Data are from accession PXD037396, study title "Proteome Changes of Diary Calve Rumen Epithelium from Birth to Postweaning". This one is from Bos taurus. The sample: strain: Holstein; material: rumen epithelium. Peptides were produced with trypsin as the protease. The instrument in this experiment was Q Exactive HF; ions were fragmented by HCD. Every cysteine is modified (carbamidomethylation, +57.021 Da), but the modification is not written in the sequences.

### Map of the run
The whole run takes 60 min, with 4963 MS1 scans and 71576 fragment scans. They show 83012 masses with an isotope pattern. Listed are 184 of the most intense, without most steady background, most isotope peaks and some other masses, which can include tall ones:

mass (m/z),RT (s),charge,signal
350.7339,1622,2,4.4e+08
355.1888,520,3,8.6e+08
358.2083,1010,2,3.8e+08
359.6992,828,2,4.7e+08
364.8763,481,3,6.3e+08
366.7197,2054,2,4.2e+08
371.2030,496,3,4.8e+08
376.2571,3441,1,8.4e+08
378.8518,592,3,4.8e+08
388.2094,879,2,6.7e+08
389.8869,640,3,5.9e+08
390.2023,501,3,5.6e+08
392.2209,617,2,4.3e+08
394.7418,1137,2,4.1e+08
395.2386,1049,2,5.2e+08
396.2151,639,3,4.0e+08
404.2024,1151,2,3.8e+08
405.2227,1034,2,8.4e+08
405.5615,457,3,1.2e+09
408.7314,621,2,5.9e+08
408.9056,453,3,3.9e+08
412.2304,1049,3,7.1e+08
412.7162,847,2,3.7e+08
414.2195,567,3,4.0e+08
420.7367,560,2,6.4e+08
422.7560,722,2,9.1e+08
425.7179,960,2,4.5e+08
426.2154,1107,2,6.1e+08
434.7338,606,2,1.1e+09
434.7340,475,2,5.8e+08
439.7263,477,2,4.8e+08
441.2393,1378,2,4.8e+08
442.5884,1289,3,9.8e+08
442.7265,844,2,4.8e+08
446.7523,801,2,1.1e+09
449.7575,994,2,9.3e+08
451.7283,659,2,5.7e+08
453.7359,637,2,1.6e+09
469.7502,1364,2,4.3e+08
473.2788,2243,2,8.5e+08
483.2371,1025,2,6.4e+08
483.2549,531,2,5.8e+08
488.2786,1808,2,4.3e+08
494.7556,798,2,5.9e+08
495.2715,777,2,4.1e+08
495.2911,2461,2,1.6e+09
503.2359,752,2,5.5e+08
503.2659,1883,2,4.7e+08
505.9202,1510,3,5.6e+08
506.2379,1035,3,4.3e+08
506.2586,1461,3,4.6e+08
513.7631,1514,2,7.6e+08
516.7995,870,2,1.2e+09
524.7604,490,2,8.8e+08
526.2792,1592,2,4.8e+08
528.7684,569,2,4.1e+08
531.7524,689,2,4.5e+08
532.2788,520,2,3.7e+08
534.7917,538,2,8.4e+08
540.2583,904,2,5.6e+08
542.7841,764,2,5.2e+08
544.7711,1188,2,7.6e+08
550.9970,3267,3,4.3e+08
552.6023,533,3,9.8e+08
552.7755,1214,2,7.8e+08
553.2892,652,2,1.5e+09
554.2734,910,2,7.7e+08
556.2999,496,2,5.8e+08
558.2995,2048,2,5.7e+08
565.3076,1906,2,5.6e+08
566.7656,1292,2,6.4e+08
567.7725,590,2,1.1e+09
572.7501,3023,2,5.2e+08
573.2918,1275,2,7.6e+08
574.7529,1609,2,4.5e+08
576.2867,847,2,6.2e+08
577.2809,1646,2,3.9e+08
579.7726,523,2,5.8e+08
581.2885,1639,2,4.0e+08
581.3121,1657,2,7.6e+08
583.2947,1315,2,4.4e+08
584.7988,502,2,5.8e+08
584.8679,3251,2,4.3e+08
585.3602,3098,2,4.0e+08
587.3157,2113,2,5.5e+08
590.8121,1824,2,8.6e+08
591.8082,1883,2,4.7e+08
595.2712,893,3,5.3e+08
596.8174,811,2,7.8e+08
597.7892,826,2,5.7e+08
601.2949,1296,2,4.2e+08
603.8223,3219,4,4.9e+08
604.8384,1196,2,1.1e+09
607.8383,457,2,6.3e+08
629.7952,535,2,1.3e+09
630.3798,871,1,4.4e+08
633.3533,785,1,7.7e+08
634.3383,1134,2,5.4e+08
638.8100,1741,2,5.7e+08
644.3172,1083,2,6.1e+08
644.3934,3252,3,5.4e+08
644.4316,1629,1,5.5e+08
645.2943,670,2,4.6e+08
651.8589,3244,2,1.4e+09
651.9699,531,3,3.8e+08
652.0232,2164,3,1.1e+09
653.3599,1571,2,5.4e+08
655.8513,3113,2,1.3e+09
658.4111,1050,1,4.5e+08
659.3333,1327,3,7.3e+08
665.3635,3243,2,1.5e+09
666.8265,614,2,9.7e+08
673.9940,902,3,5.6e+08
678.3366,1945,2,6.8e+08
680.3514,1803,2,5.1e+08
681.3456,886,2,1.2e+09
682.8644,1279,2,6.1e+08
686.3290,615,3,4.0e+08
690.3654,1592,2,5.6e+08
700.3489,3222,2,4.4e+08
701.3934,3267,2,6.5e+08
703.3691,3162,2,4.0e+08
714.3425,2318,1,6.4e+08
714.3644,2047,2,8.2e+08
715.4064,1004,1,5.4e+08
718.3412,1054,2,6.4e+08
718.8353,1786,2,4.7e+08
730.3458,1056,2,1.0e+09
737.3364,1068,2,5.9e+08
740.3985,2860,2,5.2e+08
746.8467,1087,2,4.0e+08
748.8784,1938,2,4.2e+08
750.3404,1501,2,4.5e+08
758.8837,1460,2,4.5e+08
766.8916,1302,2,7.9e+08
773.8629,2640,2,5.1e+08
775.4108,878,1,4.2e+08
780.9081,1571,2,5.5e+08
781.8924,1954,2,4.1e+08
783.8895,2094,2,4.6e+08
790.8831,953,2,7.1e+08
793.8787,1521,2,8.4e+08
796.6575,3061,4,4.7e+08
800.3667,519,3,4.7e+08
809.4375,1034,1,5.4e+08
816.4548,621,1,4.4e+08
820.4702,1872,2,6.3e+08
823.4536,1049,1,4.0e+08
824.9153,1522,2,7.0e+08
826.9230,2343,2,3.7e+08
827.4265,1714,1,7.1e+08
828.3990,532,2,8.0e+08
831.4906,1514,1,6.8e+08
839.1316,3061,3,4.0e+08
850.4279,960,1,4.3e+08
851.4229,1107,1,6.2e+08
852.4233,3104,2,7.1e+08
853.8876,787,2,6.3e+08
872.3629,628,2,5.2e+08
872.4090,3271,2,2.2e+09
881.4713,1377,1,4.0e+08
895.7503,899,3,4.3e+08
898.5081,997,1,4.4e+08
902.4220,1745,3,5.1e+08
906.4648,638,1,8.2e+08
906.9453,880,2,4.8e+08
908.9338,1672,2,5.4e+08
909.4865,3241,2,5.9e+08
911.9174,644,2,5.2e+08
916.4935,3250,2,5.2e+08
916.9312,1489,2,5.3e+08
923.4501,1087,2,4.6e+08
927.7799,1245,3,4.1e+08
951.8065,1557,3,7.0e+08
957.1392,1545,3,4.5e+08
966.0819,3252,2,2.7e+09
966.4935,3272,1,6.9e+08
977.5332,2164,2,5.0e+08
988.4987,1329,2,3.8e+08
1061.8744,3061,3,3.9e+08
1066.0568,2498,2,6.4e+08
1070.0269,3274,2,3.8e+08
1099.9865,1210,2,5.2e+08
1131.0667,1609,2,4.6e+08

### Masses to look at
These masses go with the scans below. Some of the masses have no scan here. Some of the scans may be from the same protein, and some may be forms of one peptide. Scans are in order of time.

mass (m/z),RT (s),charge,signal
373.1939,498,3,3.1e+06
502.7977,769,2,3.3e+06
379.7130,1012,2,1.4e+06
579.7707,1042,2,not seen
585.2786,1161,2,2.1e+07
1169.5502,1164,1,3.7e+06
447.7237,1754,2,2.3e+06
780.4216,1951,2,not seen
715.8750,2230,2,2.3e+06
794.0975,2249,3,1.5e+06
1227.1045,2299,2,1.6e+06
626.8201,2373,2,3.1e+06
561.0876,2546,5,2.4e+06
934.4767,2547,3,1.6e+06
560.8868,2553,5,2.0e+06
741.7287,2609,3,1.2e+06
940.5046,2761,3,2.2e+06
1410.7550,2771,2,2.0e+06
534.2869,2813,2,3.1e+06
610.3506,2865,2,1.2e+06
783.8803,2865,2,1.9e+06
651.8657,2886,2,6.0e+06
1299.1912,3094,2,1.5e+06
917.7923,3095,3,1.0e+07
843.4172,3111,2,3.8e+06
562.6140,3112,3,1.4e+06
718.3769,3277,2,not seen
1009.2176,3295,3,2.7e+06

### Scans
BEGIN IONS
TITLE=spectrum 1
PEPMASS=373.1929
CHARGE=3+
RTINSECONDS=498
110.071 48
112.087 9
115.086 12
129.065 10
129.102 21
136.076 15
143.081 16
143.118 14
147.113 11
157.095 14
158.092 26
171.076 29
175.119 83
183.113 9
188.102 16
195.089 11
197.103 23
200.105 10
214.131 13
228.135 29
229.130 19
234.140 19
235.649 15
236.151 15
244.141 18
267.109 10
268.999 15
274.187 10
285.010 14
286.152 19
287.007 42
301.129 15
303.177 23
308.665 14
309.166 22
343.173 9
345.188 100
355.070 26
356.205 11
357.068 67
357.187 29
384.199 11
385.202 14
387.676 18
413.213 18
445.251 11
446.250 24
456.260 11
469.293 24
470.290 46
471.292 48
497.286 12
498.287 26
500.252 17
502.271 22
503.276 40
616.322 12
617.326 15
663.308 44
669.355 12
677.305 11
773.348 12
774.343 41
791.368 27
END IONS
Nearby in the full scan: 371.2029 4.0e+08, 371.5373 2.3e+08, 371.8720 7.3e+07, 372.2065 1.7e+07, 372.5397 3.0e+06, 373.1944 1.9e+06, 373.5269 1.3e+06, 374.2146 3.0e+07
Peak annotations: 147.113 y1, 413.213 y3, 500.252 y4, 663.308 y5, 791.368 y6, 157.095 b2, 228.135 b3, 773.348 y6-H2O, 774.343 y6-NH3, 387.676 y6-NH3++, 129.102 a2, 110.071 H immonium, 136.076 Y immonium
Peptide call: VGAVQYSHEK
ID confidence: high
Protein: Collagen alpha-5(VI) chain (COL6A5, A0A3Q1LXW3)

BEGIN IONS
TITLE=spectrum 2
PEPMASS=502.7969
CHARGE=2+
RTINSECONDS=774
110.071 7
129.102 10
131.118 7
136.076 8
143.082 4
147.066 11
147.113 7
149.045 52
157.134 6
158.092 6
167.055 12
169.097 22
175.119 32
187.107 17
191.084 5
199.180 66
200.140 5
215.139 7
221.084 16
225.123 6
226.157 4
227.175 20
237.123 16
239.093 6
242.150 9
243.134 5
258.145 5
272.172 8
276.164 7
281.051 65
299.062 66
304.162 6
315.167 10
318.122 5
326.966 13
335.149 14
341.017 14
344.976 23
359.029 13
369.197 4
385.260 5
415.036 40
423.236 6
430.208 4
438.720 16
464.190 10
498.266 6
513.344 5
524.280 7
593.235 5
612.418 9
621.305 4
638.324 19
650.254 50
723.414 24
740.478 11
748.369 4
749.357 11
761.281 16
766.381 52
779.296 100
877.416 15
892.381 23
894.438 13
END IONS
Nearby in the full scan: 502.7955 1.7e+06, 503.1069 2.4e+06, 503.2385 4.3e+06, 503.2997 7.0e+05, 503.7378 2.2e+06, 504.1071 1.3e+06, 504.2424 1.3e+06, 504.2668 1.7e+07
Peak annotations: 175.119 y1, 612.418 y5, 740.478 y6, 158.092 y1-NH3, 237.123 a2, 136.076 Y immonium
Peptide call: TYQVKPIR
ID confidence: fairly high
Protein: Methionine aminopeptidase 2 (METAP2, Q3ZC89)
Further peaks fit a co-eluting peptide: LLEGEECR, charge 2, m/z 503.24; its peaks: 227.175 b2, 335.149 y2, 464.190 y3, 593.235 y4, 650.254 y5, 779.296 y6, 892.381 y7

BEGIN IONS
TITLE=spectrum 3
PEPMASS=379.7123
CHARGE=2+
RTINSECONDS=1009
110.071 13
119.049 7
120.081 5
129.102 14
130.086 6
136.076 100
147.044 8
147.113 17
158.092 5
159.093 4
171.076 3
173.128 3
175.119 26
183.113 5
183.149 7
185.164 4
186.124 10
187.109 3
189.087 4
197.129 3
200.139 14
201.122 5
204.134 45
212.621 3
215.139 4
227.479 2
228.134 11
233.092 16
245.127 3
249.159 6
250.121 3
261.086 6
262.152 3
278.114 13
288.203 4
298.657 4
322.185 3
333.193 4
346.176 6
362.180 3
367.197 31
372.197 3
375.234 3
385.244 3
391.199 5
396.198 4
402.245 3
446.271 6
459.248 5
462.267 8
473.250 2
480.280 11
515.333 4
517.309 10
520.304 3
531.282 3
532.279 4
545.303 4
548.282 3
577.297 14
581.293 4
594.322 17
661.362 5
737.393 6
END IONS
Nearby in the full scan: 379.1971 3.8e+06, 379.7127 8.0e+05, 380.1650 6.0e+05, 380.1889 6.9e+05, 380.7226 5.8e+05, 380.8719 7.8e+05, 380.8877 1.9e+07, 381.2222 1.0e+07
Peak annotations: 175.119 y1, 262.152 y2, 333.193 y3, 531.282 y5, 228.134 b2, 158.092 y1-NH3, 245.127 y2-NH3, 200.139 a2
Peptide call: NLPTASR
ID confidence: fairly high
Protein: RAD50-interacting protein 1 (RINT1, Q08DT8)

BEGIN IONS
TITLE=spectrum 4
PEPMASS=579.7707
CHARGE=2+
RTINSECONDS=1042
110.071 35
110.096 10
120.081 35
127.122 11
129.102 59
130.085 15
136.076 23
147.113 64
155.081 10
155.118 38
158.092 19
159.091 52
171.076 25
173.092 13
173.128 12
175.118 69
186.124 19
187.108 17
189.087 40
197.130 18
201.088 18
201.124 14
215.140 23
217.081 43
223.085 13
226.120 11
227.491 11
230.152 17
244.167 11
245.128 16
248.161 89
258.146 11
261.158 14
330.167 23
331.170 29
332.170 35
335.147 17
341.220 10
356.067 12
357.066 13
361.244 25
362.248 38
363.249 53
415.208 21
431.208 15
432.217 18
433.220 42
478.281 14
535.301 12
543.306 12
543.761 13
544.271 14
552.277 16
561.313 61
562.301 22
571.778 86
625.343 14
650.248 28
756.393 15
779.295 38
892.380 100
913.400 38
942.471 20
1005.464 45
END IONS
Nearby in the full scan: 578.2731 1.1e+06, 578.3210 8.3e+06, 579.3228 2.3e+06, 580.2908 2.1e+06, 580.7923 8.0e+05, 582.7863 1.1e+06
Peak annotations: 147.113 y1, 261.158 y2, 625.343 y5, 756.393 y6, 942.471 y7, 217.081 b2, 129.102 y1-H2O, 130.085 y1-NH3, 189.087 a2, 110.071 H immonium, 159.091 W immonium
Peptide call: SEWMNHINK
ID confidence: high
Protein: Pleckstrin homology domain-containing family F member 2 (PLEKHF2, A4IFN8)

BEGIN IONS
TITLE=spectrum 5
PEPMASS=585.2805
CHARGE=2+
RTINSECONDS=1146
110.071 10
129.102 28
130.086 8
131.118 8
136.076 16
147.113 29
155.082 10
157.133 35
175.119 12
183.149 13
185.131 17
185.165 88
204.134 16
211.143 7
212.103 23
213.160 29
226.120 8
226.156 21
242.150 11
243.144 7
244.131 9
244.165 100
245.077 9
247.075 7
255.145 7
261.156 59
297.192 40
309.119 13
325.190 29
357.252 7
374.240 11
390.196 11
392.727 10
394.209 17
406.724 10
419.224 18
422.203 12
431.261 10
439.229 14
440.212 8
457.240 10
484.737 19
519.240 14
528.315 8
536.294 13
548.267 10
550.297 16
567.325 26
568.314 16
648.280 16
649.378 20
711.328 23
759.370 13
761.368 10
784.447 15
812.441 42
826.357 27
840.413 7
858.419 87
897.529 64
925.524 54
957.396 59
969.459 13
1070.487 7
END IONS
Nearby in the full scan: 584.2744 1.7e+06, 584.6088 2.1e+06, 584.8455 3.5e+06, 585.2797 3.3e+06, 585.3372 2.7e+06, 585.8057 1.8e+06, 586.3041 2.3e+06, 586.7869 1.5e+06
Peak annotations: 147.113 y1, 204.134 y2, 419.224 y4, 548.267 y5, 711.328 y6, 826.357 y7, 957.396 y8, 1070.487 y9, 213.160 b2, 129.102 y1-H2O, 130.086 y1-NH3, 185.165 a2, 136.076 Y immonium
Peptide call: VIMDYESQGK
ID confidence: high
Protein: Purine nucleoside phosphorylase (PNP, P55859)
Further peaks fit a co-eluting peptide: ALQPLEEGEGK, charge 2, m/z 585.80; its peaks: 390.196 y4, 519.240 y5, 648.280 y6, 761.368 y7, 858.419 y8

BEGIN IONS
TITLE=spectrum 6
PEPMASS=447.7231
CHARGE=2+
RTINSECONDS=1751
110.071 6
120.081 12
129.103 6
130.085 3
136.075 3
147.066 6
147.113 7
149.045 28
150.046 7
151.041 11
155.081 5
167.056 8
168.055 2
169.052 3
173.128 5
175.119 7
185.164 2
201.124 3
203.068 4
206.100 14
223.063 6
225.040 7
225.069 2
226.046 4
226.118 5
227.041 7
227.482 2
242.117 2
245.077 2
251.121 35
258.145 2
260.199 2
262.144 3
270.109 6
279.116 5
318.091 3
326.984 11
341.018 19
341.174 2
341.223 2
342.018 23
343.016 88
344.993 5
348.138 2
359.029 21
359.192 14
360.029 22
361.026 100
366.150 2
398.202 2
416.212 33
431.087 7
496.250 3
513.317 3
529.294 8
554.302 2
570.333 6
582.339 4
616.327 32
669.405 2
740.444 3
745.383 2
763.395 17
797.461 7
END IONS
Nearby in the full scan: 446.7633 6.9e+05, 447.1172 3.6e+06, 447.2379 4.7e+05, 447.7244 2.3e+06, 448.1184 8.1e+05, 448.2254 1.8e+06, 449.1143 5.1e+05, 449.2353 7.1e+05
Peak annotations: 147.113 y1, 262.144 y2, 359.192 y3, 416.212 y4, 529.294 y5, 616.327 y6, 763.395 y7, 279.116 b2, 366.150 b3, 129.103 y1-H2O, 130.085 y1-NH3, 398.202 y4-H2O, 745.383 y7-H2O, 348.138 b3-H2O, 251.121 a2, 258.145 int. SIG, 270.109 int. GPD, 120.081 F immonium
Peptide call: MFSIGPDK
ID confidence: high
Protein: Collagen alpha-5(VI) chain (COL6A5, A0A3Q1LXW3)

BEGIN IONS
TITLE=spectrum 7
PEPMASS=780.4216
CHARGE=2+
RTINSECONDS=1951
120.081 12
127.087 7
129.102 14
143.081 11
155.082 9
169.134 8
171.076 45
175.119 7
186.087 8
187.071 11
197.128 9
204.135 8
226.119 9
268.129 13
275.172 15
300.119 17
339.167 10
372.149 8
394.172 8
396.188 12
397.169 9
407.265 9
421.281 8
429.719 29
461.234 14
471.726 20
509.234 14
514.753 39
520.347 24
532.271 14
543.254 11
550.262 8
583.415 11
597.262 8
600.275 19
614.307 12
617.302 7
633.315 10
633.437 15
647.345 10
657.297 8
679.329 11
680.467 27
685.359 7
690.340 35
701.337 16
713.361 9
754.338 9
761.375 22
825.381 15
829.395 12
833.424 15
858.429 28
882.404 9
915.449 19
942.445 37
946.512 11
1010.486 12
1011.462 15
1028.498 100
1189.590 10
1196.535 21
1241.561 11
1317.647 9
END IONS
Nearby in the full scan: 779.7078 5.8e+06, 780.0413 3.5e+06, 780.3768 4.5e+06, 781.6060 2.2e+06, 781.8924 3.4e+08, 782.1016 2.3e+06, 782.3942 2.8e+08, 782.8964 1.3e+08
Peak annotations: 175.119 y1, 647.345 y6, 833.424 y7, 946.512 y8, 1189.590 y10, 1317.647 y11
Peptide call: KLQNEIWSQVSAR as its M+1 isotope
ID confidence: fairly high
Protein: Collagen alpha-5(VI) chain (COL6A5, A0A3Q1LXW3)

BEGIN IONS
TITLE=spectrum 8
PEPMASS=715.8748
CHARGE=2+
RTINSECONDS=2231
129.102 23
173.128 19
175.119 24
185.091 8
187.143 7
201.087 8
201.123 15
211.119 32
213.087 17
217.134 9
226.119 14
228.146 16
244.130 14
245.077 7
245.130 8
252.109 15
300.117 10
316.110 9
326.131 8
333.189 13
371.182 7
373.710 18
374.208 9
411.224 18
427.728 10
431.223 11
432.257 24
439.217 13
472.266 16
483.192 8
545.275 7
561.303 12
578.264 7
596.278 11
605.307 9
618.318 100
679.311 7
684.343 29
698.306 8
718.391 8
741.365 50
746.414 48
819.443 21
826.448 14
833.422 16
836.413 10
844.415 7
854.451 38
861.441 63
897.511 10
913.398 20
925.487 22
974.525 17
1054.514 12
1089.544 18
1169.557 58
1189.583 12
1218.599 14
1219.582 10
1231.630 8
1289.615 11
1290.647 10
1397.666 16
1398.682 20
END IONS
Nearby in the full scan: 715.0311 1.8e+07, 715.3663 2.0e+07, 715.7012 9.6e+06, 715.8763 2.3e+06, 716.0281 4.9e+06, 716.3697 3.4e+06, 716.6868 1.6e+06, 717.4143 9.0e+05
Peak annotations: 175.119 y1, 333.189 y3, 432.257 y4, 833.422 y7, 1189.583 y10, 228.146 y2-H2O
Peptide call: LQNEIWSQVSAR
ID confidence: fairly high
Protein: Collagen alpha-5(VI) chain (COL6A5, A0A3Q1LXW3)

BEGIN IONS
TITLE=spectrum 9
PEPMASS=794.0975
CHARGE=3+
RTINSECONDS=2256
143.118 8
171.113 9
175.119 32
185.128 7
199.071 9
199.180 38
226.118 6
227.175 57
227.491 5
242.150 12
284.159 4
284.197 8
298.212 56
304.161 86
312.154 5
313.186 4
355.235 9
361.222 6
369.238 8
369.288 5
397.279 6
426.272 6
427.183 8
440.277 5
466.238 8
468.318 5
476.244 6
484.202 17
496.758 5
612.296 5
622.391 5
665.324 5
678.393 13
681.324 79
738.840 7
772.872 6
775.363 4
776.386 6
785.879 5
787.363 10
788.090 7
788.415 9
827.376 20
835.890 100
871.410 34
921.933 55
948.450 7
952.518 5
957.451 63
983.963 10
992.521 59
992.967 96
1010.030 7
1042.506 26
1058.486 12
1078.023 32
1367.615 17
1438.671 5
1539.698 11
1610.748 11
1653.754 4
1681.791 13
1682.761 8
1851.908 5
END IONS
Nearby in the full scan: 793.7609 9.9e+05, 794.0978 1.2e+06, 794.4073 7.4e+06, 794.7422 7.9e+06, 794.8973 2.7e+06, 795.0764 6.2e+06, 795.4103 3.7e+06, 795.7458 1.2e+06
Peak annotations: 175.119 y1, 361.222 y3, 476.244 y4, 775.363 y7, 466.238 y8++, 952.518 b18++, 1010.030 b19++, 788.090 p-NH3+++
Peptide call: RAQGVPQIAVLVTDRPSDDSVR as its M+1 isotope
ID confidence: low
Protein: Collagen alpha-5(VI) chain (COL6A5, A0A3Q1LXW3), if the peptide is right

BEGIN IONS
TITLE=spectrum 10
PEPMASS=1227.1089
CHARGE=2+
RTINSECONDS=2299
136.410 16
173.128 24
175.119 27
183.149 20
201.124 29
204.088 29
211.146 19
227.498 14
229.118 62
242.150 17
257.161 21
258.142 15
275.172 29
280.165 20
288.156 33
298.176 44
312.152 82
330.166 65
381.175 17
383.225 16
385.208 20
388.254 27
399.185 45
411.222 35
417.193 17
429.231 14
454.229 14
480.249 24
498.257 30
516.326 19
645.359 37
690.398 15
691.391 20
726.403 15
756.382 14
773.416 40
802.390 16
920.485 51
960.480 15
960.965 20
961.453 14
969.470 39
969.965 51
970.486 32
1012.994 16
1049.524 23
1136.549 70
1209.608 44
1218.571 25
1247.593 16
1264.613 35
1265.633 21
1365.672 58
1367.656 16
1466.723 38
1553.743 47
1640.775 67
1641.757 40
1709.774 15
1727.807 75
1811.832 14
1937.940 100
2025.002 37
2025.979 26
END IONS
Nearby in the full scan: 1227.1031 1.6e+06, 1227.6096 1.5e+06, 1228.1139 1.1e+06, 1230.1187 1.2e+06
Peak annotations: 275.172 y2, 388.254 y3, 645.359 y5, 773.416 y6, 920.485 y7, 1049.524 y8, 1136.549 y9, 1264.613 y10, 1365.672 y11, 1466.723 y12, 1553.743 y13, 1640.775 y14, 1727.807 y15, 1937.940 y17, 969.470 y17++, 2025.002 y18, 1012.994 y18++, 229.118 b2, 330.166 b3, 429.231 b4, 726.403 b7, 257.161 y2-H2O, 258.142 y2-NH3, 756.382 y6-NH3, 1247.593 y10-NH3, 1709.774 y15-H2O, 960.480 y17-H2O++, 960.965 y17-NH3++, 312.152 b3-H2O, 411.222 b4-H2O, 498.257 b5-H2O, 201.124 a2, 242.150 int. QI, 280.165 int. SPL-H2O, 288.156 int. TVS, 298.176 int. SPL, 385.208 int. TVSP, 969.965 y17++ iso1
Peptide call: VETVSPLSSSTTQSEFQEQIQK
ID confidence: high
Protein: Collagen alpha-5(VI) chain (COL6A5, A0A3Q1LXW3)

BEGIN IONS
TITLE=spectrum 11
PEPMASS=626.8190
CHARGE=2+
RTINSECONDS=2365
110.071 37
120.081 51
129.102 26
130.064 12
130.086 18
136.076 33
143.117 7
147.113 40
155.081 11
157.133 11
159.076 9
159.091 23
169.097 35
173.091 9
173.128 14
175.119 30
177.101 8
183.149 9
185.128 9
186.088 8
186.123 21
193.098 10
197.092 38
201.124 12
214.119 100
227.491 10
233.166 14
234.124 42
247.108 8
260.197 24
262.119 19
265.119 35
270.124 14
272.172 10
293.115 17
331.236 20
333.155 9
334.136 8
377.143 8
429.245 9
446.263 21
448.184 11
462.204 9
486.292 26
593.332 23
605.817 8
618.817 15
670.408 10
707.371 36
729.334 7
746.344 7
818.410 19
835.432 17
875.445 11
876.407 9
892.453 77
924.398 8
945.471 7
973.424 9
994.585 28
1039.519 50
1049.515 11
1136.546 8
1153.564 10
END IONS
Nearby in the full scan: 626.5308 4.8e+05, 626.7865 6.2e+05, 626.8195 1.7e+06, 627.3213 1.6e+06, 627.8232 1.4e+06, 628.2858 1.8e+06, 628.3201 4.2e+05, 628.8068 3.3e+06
Peak annotations: 147.113 y1, 260.197 y2, 331.236 y3, 446.263 y4, 593.332 y5, 707.371 y6, 835.432 y7, 892.453 y8, 1039.519 y9, 1153.564 y10, 214.119 b2, 129.102 y1-H2O, 130.086 y1-NH3, 818.410 y7-NH3, 1136.546 y10-NH3, 197.092 b2-NH3, 186.123 a2, 157.133 int. AL-CO, 185.128 int. AL, 186.088 int. GQ, 234.124 int. NF-CO, 262.119 int. NF, 333.155 int. FGQ, 377.143 int. NFD, 448.184 int. NFDA, 120.081 F immonium
Peptide call: VNFGQNFDALK
ID confidence: high
Protein: Collagen alpha-5(VI) chain (COL6A5, A0A3Q1LXW3)

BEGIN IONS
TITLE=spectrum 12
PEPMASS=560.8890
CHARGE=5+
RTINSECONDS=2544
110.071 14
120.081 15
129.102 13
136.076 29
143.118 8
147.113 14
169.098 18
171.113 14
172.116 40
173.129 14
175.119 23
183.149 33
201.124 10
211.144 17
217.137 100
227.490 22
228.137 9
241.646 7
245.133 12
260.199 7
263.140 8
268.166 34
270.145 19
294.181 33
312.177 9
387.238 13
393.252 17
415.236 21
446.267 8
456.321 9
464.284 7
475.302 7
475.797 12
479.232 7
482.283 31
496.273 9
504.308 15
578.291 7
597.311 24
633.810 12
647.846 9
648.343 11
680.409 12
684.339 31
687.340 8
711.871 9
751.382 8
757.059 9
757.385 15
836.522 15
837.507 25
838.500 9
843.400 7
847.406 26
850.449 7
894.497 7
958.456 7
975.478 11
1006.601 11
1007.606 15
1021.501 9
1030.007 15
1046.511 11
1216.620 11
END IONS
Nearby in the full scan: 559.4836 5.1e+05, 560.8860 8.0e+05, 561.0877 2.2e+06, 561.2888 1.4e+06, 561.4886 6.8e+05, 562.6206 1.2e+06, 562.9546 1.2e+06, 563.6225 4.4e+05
Peak annotations: 175.119 y1, 312.177 y2, 482.283 y4, 241.646 y4++, 597.311 y5, 684.339 y6, 847.406 y7, 975.478 y8, 1046.511 y9, 1216.620 y11, 1030.007 y18++, 757.059 y20+++, 245.133 b2, 958.456 y8-NH3, 479.232 y8-H2O++, 1021.501 y18-NH3++, 217.137 a2, 110.071 H immonium, 136.076 Y immonium
Peptide call: MISSLPIEADKYHVGLAQYSDGLHR
ID confidence: high
Protein: Collagen alpha-5(VI) chain (COL6A5, A0A3Q1LXW3)

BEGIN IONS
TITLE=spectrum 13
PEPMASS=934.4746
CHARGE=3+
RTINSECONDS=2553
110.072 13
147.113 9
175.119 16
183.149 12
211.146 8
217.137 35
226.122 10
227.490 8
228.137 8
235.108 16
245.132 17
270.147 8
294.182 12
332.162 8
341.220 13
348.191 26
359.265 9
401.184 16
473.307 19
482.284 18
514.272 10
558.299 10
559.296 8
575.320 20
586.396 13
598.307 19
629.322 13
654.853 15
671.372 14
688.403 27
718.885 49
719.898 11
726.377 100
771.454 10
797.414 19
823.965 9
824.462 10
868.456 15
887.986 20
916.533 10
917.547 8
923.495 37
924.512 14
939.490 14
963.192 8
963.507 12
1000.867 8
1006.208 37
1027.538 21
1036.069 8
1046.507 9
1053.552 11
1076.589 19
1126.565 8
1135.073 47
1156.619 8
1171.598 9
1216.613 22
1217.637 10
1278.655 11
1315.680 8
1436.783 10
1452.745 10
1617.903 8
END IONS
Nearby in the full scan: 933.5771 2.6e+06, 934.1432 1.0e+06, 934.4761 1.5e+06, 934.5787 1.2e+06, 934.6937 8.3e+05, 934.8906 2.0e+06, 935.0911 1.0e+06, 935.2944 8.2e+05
Peak annotations: 175.119 y1, 482.284 y4, 1046.507 y9, 1216.613 y11, 1315.680 y12, 1452.745 y13, 1135.073 y20++, 1278.655 y23++, 245.132 b2, 332.162 b3, 629.322 b6, 1126.565 y20-NH3++, 401.184 b4-H2O, 514.272 b5-H2O, 217.137 a2, 341.220 int. VGLA, 110.072 H immonium
Peptide call: MISSLPIEADKYHVGLAQYSDGLHR as its M+1 isotope
ID confidence: fairly high
Protein: Collagen alpha-5(VI) chain (COL6A5, A0A3Q1LXW3)

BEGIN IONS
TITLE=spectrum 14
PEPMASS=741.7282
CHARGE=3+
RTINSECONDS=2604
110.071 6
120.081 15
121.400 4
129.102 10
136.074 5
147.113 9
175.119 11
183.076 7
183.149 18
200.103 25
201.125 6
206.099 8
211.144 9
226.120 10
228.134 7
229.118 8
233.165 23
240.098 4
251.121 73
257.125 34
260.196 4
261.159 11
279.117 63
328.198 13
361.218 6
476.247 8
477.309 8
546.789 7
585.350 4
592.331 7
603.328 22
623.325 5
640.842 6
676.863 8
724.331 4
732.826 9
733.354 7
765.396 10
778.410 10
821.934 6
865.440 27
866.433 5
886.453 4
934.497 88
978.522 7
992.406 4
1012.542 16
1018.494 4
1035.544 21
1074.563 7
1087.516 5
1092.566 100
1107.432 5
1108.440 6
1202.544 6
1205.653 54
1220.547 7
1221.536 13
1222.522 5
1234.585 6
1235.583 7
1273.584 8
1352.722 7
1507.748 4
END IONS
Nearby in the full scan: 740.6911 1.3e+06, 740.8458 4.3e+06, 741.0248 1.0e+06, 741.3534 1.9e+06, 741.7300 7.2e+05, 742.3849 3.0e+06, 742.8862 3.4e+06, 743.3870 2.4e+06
Peak annotations: 175.119 y1, 361.218 y3, 476.247 y4, 765.396 y14++, 821.934 y15++, 934.497 y17++, 1012.542 y19++, 200.103 b2, 257.125 b3, 183.076 b2-NH3, 240.098 b3-NH3
Peptide call: AQGVPQIAVLVTDRPSDDSVR
ID confidence: fairly high
Protein: Collagen alpha-5(VI) chain (COL6A5, A0A3Q1LXW3)

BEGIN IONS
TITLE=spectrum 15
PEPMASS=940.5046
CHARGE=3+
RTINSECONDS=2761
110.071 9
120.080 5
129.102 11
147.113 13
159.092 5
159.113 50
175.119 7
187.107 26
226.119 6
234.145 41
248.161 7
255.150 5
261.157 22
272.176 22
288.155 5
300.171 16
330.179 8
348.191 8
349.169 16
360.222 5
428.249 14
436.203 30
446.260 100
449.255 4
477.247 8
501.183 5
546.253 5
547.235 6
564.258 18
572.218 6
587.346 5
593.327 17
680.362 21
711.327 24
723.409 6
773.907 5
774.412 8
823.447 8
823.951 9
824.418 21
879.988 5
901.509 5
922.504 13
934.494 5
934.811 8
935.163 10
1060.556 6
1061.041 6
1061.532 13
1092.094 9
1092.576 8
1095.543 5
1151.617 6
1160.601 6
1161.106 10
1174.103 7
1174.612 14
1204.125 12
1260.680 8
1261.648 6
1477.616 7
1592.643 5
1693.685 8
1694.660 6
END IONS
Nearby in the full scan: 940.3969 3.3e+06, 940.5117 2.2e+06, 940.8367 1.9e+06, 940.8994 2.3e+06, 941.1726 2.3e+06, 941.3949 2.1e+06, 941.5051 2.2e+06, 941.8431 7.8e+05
Peak annotations: 147.113 y1, 261.157 y2, 360.222 y3, 587.346 y6, 901.509 y10, 1061.532 y11, 1174.612 y12, 1092.094 y21++, 1160.601 y22++, 1204.125 y23++, 1260.680 y24++, 300.171 b2, 1151.617 b9, 773.907 b13++, 823.447 b14++, 879.988 b15++, 1060.556 b19++, 1174.103 b22++, 129.102 y1-H2O, 272.176 a2, 934.494 p-H2O+++, 934.811 p-NH3+++, 110.071 H immonium, 159.092 W immonium, 774.412 b13++ iso1, 823.951 b14++ iso1, 1161.106 y22++ iso1
Peptide call: WLLSHTEQRPQVAVICGSGLGGLVNK
ID confidence: high
Protein: Purine nucleoside phosphorylase (PNP, P55859)

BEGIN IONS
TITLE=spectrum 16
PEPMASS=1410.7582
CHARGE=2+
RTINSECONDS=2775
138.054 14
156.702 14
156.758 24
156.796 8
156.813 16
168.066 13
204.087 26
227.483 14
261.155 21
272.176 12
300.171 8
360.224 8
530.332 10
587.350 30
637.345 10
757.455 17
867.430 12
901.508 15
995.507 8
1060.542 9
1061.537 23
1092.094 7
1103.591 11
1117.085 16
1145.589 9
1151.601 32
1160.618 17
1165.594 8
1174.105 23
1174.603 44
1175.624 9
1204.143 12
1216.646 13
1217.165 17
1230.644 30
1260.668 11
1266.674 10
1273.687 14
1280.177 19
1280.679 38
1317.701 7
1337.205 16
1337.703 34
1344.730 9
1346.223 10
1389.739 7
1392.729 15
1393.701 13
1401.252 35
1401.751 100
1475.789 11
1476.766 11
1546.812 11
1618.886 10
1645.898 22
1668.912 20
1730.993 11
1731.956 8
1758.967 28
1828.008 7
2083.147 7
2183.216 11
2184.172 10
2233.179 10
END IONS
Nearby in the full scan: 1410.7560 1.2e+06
Peak annotations: 261.155 y2, 360.224 y3, 530.332 y5, 587.350 y6, 757.455 y8, 901.508 y10, 1061.537 y11, 1174.603 y12, 1273.687 y13, 1344.730 y14, 1668.912 y17, 1092.094 y21++, 1160.618 y22++, 1204.143 y23++, 1260.668 y24++, 300.171 b2, 637.345 b5, 867.430 b7, 995.507 b8, 1151.601 b9, 1475.789 b12, 1546.812 b13, 1645.898 b14, 1758.967 b15, 1060.542 b19++, 2233.179 b20, 1117.085 b20++, 1145.589 b21++, 1174.105 b22++, 1230.644 b23++, 1280.177 b24++, 1337.205 b25++, 1165.594 b22-NH3++, 272.176 a2, 1401.252 p-H2O++, 1401.751 p-NH3++, 1280.679 b24++ iso1, 1337.703 b25++ iso1
Peptide call: WLLSHTEQRPQVAVICGSGLGGLVNK as its M+1 isotope
ID confidence: high
Protein: Purine nucleoside phosphorylase (PNP, P55859)

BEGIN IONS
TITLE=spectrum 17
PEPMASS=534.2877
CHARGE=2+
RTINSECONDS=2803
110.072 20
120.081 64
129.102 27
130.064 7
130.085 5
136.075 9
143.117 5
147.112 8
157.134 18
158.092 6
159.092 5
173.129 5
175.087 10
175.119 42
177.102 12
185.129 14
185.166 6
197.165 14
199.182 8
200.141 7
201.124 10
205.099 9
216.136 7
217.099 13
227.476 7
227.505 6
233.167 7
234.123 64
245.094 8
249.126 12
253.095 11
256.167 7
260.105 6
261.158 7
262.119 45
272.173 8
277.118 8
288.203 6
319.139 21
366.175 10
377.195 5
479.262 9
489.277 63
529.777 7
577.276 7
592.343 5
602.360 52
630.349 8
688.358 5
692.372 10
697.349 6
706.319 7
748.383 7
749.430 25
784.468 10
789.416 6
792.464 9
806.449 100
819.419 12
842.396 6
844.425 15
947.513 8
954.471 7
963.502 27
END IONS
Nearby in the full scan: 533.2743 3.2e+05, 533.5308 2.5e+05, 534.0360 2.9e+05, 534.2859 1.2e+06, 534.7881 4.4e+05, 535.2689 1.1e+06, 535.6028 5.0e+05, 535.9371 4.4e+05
Peak annotations: 175.119 y1, 288.203 y2, 489.277 y5, 602.360 y6, 749.430 y7, 806.449 y8, 262.119 b2, 319.139 b3, 158.092 y1-NH3, 789.416 y8-NH3, 245.094 b2-NH3, 234.123 a2, 173.129 int. SL-CO, 201.124 int. SL, 233.167 int. FL-CO, 261.158 int. FL, 120.081 F immonium
Peptide call: NFGFLGGSLR
ID confidence: high
Protein: Collagen alpha-5(VI) chain (COL6A5, A0A3Q1LXW3)

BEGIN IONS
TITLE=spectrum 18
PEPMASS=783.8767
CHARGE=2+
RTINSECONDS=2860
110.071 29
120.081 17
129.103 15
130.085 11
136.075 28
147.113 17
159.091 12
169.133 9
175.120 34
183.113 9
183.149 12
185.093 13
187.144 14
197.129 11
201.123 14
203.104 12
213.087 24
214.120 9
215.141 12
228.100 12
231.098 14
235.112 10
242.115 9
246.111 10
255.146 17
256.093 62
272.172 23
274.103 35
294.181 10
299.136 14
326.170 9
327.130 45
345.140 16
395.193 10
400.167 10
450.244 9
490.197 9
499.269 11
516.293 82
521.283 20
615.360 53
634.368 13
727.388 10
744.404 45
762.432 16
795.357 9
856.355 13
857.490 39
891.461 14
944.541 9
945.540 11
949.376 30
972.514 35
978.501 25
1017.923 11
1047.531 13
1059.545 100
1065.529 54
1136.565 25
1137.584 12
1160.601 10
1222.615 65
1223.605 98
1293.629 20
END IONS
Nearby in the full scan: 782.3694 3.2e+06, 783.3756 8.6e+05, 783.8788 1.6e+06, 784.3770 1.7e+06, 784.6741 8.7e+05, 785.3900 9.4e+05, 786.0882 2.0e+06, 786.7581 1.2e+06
Peak annotations: 175.120 y1, 272.172 y2, 516.293 y4, 615.360 y5, 744.404 y6, 857.490 y7, 972.514 y8, 1059.545 y9, 1222.615 y10, 274.103 b3, 345.140 b4, 255.146 y2-NH3, 499.269 y4-NH3, 256.093 b3-H2O, 327.130 b4-H2O, 490.197 b5-H2O, 246.111 a3, 169.133 int. VP-CO, 197.129 int. VP, 326.170 int. EVP, 120.081 F immonium, 136.075 Y immonium
Peptide call: DGTAYSDIEVPFPR
ID confidence: high
Protein: Collagen alpha-5(VI) chain (COL6A5, A0A3Q1LXW3)
Further peaks fit a co-eluting peptide: ETISASSEQLAQFR, charge 2, m/z 783.89; its peaks: 231.098 b2, 450.244 y3, 521.283 y4, 634.368 y5, 978.501 y8, 1065.529 y9, 1136.565 y10, 1223.605 y11

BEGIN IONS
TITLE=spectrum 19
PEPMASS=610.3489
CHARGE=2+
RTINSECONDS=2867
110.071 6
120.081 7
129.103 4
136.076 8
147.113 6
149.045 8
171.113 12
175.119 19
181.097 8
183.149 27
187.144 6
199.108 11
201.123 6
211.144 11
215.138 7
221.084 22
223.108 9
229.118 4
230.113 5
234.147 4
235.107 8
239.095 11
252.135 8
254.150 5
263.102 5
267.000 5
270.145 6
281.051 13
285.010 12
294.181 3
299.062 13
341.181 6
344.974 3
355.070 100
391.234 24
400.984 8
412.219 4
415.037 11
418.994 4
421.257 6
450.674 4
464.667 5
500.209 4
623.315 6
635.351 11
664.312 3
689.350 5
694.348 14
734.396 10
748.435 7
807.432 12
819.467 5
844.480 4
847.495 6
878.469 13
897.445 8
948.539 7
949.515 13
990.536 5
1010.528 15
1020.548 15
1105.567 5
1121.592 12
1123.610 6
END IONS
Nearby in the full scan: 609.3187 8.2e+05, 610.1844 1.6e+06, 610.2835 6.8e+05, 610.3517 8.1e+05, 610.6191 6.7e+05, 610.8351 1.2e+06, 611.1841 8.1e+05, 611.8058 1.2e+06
Peak annotations: 147.113 y1, 294.181 y2, 391.234 y3, 847.495 y7, 948.539 y8, 129.103 y1-H2O, 254.150 b3-H2O, 120.081 F immonium
Peptide call: ASLTLETIPFK
ID confidence: fairly high
Protein: Protein-glutamine gamma-glutamyltransferase 5 (TGM5, A0A3Q1MID2)

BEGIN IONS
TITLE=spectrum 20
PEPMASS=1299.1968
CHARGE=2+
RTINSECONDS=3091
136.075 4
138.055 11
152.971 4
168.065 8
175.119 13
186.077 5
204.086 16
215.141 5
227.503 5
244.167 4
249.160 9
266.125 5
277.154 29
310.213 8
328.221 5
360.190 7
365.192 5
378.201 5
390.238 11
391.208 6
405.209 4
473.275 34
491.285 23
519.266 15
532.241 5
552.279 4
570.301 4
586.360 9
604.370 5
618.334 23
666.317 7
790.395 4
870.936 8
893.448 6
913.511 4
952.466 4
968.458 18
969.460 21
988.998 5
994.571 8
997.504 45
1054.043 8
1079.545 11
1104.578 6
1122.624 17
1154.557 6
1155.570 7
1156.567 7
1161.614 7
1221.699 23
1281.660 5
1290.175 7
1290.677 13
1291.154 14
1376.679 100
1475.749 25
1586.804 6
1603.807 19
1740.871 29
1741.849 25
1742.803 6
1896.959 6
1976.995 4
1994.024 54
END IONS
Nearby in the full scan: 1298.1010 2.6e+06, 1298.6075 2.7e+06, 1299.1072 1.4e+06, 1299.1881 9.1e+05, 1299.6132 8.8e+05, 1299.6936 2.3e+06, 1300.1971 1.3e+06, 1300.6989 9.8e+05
Peak annotations: 175.119 y1, 405.209 y3, 552.279 y4, 666.317 y5, 893.448 y7, 1079.545 y9, 1376.679 y12, 1475.749 y13, 1603.807 y14, 1740.871 y15, 870.936 y15++, 1896.959 y17, 1994.024 y18, 997.504 y18++, 1054.043 y19++, 1104.578 y20++, 277.154 b2, 390.238 b3, 491.285 b4, 604.370 b5, 994.571 b9, 1122.624 b10, 1221.699 b11, 1976.995 y18-NH3, 988.998 y18-NH3++, 473.275 b4-H2O, 586.360 b5-H2O, 249.160 a2, 1290.175 p-H2O++, 1290.677 p-NH3++, 215.141 int. IT, 266.125 int. HQ, 310.213 int. ITL-H2O, 328.221 int. ITL, 360.190 int. YIT-H2O, 365.192 int. VHQ, 378.201 int. YIT, 391.208 int. PGVH, 519.266 int. PGVHQ, 618.334 int. PGVHQV, 136.075 Y immonium
Peptide call: IYITLPGVHQVPAESVQVNFTER
ID confidence: high
Protein: Calcyclin-binding protein (CACYBP, Q3T168)

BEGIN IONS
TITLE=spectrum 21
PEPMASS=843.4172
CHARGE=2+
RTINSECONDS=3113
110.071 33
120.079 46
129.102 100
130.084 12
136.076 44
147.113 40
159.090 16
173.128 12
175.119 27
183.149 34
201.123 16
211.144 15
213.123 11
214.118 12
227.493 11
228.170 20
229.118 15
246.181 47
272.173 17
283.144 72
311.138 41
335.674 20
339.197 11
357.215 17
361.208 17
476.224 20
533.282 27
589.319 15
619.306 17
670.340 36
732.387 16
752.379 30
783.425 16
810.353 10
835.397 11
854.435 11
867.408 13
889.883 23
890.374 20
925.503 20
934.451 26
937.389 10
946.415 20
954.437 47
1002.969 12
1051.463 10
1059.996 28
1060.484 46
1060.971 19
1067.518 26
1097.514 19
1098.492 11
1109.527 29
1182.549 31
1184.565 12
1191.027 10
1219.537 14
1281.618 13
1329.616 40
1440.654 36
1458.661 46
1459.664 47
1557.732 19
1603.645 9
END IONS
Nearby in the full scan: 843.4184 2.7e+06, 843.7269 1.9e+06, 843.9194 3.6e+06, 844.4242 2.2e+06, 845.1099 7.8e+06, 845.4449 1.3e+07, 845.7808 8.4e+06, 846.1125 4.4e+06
Peak annotations: 147.113 y1, 246.181 y2, 361.208 y3, 589.319 y5, 752.379 y6, 867.408 y7, 954.437 y8, 1067.518 y9, 1182.549 y10, 1329.616 y11, 1458.661 y12, 1557.732 y13, 228.170 b2, 357.215 b3, 619.306 b5, 732.387 b6, 934.451 b8, 1097.514 b9, 1440.654 b12, 129.102 y1-H2O, 130.084 y1-NH3, 211.144 b2-NH3, 173.128 int. IS-CO, 201.123 int. IS, 229.118 int. VE, 120.079 F immonium, 136.076 Y immonium, 1459.664 y12 iso1
Peptide call: KVEFDISDYLDDVK
ID confidence: high
Protein: Collagen alpha-5(VI) chain (COL6A5, A0A3Q1LXW3)

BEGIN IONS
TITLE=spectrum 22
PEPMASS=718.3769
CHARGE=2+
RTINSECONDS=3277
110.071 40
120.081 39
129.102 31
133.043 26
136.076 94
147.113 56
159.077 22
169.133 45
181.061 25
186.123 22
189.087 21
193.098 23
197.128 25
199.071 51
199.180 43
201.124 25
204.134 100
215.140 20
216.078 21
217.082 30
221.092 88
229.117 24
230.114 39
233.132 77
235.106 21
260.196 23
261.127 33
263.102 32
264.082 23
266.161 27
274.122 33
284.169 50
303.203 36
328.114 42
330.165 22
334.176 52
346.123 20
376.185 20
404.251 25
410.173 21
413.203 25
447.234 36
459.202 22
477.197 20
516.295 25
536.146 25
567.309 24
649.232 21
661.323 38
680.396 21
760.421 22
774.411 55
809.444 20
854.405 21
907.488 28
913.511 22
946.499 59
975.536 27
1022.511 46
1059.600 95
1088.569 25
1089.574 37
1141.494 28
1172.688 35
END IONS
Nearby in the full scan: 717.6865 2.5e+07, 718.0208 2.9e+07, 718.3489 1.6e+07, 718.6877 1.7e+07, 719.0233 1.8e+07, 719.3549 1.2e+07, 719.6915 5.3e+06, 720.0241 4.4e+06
Peak annotations: 516.295 y4, 760.421 y6, 907.488 y7, 1022.511 y8, 159.077 b2, 230.114 b3, 120.081 F immonium
Peptide call: TGAALDFMLPLMR
ID confidence: fairly high
Protein: Collagen alpha-5(VI) chain (COL6A5, A0A3Q1LXW3)
Further peaks fit a co-eluting peptide: M(ox)LTDLECAINSLIDVYHK, charge 3, m/z 717.69; its peaks: 147.113 y1, 261.127 b2, 284.169 y2, 447.234 y3, 477.197 b4, 774.411 y6, 1088.569 y9

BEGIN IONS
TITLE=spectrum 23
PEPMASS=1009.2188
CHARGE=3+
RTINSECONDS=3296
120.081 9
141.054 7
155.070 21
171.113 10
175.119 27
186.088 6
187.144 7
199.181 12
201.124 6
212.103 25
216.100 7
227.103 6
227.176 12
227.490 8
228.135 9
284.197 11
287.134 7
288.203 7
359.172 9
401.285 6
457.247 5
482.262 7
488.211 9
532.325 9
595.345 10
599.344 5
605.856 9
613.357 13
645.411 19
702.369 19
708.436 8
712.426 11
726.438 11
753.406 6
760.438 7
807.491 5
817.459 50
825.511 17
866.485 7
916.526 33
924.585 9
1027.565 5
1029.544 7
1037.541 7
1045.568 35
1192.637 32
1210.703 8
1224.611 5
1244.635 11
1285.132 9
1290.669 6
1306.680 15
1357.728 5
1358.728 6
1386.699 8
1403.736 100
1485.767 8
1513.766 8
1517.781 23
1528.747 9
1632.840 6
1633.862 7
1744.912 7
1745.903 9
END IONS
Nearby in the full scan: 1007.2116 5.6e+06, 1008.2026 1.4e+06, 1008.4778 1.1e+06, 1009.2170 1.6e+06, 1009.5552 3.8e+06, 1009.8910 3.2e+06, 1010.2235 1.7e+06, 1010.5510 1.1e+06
Peak annotations: 175.119 y1, 288.203 y2, 401.285 y3, 532.325 y4, 645.411 y5, 760.438 y6, 817.459 y7, 916.526 y8, 1045.568 y9, 1192.637 y10, 1306.680 y11, 1403.736 y12, 702.369 y12++, 1517.781 y13, 1744.912 y16, 227.176 b2, 284.197 b3, 613.357 b6, 726.438 b7, 825.511 b8, 924.585 b9, 1210.703 b12, 1027.565 y9-H2O, 1386.699 y12-NH3, 595.345 b6-H2O, 708.436 b7-H2O, 807.491 b8-H2O, 199.181 a2, 171.113 int. LG, 186.088 int. NA, 201.124 int. VT, 212.103 int. NP, 228.135 int. LN, 287.134 int. TNA, 359.172 int. PNF, 488.211 int. PNFE, 120.081 F immonium, 1745.903 y16 iso1
Peptide call: LLGVETLVVTNAAGGLNPNFEVGDIMLIR
ID confidence: high
Protein: Purine nucleoside phosphorylase (PNP, P55859)

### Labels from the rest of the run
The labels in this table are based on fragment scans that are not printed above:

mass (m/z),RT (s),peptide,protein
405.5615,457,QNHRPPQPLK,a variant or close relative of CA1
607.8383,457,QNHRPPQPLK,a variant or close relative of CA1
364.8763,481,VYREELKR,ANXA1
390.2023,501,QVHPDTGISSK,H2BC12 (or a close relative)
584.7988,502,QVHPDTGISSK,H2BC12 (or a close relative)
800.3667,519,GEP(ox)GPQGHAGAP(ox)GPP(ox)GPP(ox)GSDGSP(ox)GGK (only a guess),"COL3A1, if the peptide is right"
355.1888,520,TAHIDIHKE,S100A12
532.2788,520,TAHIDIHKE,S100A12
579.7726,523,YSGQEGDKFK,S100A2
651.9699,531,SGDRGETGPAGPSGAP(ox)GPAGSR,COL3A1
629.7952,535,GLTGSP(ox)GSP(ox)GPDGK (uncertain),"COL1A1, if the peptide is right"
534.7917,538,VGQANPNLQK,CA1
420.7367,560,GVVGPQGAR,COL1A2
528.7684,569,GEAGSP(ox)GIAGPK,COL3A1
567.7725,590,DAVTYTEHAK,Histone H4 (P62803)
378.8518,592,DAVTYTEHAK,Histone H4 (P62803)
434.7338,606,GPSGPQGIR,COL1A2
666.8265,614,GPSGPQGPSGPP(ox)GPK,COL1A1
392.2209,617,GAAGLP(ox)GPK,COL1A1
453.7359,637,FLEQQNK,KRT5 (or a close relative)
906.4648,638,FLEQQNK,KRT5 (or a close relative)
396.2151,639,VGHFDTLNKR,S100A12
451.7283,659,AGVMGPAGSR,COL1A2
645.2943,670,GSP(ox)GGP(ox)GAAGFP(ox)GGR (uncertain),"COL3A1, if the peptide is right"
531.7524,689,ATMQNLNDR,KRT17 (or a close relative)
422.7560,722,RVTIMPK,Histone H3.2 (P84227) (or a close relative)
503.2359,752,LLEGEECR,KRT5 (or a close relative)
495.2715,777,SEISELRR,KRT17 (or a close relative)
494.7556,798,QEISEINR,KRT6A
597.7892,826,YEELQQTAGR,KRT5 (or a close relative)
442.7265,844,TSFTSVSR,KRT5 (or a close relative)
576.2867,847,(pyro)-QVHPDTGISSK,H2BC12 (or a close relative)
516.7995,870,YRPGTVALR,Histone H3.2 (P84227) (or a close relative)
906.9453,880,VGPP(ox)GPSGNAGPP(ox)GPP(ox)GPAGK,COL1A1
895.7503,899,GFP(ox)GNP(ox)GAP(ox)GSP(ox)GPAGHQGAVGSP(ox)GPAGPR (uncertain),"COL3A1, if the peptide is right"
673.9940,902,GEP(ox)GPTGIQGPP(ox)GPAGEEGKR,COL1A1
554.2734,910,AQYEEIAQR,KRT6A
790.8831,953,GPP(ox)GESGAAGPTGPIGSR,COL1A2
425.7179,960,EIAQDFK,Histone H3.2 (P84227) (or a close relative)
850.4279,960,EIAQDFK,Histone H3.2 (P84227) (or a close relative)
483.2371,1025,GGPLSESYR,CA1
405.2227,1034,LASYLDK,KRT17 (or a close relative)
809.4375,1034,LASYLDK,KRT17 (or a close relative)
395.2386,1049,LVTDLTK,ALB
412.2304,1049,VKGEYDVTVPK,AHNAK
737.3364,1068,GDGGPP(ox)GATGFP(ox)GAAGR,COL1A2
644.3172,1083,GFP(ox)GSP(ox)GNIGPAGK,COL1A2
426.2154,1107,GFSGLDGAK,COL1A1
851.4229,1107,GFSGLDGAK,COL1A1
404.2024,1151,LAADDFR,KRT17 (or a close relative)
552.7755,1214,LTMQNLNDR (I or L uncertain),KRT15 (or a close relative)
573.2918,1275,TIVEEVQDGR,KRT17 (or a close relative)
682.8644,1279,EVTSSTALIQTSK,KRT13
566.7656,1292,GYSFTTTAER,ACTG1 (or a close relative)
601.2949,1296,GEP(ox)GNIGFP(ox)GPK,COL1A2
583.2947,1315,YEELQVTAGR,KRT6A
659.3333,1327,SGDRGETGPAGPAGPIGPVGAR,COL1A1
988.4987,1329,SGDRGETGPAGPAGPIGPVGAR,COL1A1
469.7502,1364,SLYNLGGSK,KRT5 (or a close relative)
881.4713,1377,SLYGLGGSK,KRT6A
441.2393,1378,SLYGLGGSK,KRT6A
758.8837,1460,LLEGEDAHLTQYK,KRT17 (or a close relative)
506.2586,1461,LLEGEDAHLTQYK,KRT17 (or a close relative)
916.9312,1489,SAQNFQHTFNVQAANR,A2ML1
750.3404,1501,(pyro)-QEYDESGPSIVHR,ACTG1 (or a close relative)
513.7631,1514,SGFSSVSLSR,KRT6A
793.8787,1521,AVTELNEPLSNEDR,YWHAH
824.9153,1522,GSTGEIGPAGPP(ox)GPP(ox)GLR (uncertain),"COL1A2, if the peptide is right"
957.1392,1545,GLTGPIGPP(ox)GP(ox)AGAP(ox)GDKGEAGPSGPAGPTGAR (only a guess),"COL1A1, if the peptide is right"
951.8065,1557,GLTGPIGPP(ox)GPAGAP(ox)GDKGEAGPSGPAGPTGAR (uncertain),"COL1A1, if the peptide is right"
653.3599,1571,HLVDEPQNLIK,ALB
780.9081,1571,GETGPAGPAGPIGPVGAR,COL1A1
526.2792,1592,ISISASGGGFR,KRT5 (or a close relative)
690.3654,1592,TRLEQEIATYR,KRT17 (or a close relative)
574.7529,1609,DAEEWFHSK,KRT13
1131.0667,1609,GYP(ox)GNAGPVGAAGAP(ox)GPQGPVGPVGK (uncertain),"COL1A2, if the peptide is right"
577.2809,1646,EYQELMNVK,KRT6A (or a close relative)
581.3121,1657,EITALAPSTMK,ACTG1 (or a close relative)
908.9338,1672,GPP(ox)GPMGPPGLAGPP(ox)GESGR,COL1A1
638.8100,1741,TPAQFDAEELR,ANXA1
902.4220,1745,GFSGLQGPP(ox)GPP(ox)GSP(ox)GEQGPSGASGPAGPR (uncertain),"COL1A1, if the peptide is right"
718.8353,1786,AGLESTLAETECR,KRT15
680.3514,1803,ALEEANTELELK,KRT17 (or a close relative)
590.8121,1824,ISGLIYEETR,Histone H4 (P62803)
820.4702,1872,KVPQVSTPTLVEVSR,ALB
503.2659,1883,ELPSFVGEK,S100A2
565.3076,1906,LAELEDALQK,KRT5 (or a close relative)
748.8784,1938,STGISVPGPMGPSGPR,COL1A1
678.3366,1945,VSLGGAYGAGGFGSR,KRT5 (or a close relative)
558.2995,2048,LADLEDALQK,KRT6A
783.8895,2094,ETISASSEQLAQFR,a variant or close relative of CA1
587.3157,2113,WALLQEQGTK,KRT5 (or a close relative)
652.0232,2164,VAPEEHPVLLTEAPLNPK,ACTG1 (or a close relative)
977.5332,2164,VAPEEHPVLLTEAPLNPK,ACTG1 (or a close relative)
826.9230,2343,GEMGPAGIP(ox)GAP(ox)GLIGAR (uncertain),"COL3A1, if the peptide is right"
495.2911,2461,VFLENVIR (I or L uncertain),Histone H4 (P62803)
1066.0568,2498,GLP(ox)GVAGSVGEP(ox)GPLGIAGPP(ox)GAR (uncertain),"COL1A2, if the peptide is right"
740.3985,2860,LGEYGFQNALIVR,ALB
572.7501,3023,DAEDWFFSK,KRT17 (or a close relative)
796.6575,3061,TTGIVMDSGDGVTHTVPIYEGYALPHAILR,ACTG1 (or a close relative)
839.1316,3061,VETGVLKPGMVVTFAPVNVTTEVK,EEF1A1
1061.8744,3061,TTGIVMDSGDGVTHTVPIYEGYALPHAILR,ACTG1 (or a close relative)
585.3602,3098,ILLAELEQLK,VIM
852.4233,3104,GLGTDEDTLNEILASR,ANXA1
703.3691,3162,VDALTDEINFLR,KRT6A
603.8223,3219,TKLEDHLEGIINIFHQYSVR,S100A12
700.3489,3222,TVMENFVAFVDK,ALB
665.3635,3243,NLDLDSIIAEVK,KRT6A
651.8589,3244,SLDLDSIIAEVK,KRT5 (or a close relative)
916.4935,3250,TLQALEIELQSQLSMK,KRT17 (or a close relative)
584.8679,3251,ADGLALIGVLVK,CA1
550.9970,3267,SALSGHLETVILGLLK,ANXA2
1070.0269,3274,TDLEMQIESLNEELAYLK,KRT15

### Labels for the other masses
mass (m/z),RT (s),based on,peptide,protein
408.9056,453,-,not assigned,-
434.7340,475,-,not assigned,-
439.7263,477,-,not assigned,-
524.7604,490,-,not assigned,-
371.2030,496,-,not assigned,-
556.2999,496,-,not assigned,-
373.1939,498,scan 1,VGAVQYSHEK,COL6A5
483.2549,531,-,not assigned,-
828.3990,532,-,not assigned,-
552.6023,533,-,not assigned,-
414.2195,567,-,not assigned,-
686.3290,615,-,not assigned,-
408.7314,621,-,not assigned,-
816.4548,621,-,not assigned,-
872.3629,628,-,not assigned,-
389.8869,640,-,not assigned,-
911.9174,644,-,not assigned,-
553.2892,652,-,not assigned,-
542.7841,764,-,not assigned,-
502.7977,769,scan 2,TYQVKPIR,METAP2
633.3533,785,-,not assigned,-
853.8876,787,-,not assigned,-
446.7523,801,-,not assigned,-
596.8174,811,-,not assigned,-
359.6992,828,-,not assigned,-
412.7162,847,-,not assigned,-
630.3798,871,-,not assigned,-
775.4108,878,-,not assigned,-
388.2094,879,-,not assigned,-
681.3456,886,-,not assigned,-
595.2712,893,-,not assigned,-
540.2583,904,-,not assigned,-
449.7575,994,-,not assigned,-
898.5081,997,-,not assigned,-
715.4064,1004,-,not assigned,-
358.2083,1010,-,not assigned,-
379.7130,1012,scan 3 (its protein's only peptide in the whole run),NLPTASR,RINT1 (rests on one peptide)
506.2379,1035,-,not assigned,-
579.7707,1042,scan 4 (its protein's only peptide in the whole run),SEWMNHINK,PLEKHF2 (rests on one peptide)
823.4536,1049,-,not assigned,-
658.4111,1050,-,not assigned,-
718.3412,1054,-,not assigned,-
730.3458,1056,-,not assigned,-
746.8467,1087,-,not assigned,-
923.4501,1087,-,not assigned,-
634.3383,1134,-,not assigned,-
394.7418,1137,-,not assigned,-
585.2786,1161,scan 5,VIMDYESQGK,PNP
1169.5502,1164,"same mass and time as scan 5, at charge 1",VIMDYESQGK,PNP
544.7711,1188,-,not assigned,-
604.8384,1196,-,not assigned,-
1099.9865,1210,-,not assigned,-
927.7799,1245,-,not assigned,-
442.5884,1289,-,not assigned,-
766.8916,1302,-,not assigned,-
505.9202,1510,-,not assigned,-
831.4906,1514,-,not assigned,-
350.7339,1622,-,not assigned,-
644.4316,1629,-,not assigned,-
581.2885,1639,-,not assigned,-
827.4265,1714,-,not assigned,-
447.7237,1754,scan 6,MFSIGPDK,COL6A5
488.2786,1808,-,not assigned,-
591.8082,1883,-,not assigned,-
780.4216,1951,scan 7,KLQNEIWSQVSAR as its M+1 isotope,COL6A5
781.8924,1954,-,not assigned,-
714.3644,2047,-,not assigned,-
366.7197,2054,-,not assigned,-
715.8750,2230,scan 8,LQNEIWSQVSAR,COL6A5
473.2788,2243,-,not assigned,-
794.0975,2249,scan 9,RAQGVPQIAVLVTDRPSDDSVR as its M+1 isotope (only a guess),"COL6A5, if the peptide is right"
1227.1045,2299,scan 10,VETVSPLSSSTTQSEFQEQIQK,COL6A5
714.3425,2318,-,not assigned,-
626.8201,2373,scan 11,VNFGQNFDALK,COL6A5
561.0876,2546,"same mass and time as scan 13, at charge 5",MISSLPIEADKYHVGLAQYSDGLHR as its M+1 isotope,COL6A5
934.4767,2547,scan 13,MISSLPIEADKYHVGLAQYSDGLHR as its M+1 isotope,COL6A5
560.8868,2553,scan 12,MISSLPIEADKYHVGLAQYSDGLHR,COL6A5
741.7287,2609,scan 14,AQGVPQIAVLVTDRPSDDSVR,COL6A5
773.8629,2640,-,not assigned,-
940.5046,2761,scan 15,WLLSHTEQRPQVAVICGSGLGGLVNK,PNP
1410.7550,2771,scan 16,WLLSHTEQRPQVAVICGSGLGGLVNK as its M+1 isotope,PNP
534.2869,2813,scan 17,NFGFLGGSLR,COL6A5
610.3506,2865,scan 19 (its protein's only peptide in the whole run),ASLTLETIPFK,TGM5 (rests on one peptide)
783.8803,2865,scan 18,DGTAYSDIEVPFPR,COL6A5
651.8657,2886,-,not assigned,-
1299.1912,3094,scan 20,IYITLPGVHQVPAESVQVNFTER,CACYBP
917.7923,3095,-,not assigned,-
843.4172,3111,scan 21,KVEFDISDYLDDVK,COL6A5
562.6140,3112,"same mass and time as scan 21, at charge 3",KVEFDISDYLDDVK,COL6A5
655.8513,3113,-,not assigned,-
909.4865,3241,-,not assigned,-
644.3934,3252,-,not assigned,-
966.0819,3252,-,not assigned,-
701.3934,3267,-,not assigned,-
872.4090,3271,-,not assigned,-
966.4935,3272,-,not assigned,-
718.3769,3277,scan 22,TGAALDFMLPLMR,COL6A5
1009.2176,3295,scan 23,LLGVETLVVTNAAGGLNPNFEVGDIMLIR,PNP
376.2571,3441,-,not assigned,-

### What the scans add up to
- Scans 1, 6, 7, 8, 10, 11, 12, 13, 14, 17, 18, 21 and 22: 12 peptides of Collagen alpha-5(VI) chain (COL6A5, A0A3Q1LXW3). These scans cover residues 56-80, 100-109, 211-224, 280-301, 332-352, 409-421, 468-475, 478-501, 518-530 and 593-603 of its 2606 residues. Scan 9 may belong here too.
- Scans 5, 15, 16 and 23: 3 peptides of Purine nucleoside phosphorylase (PNP, P55859). These scans cover residues 16-41, 105-133 and 245-254 of its 289 residues.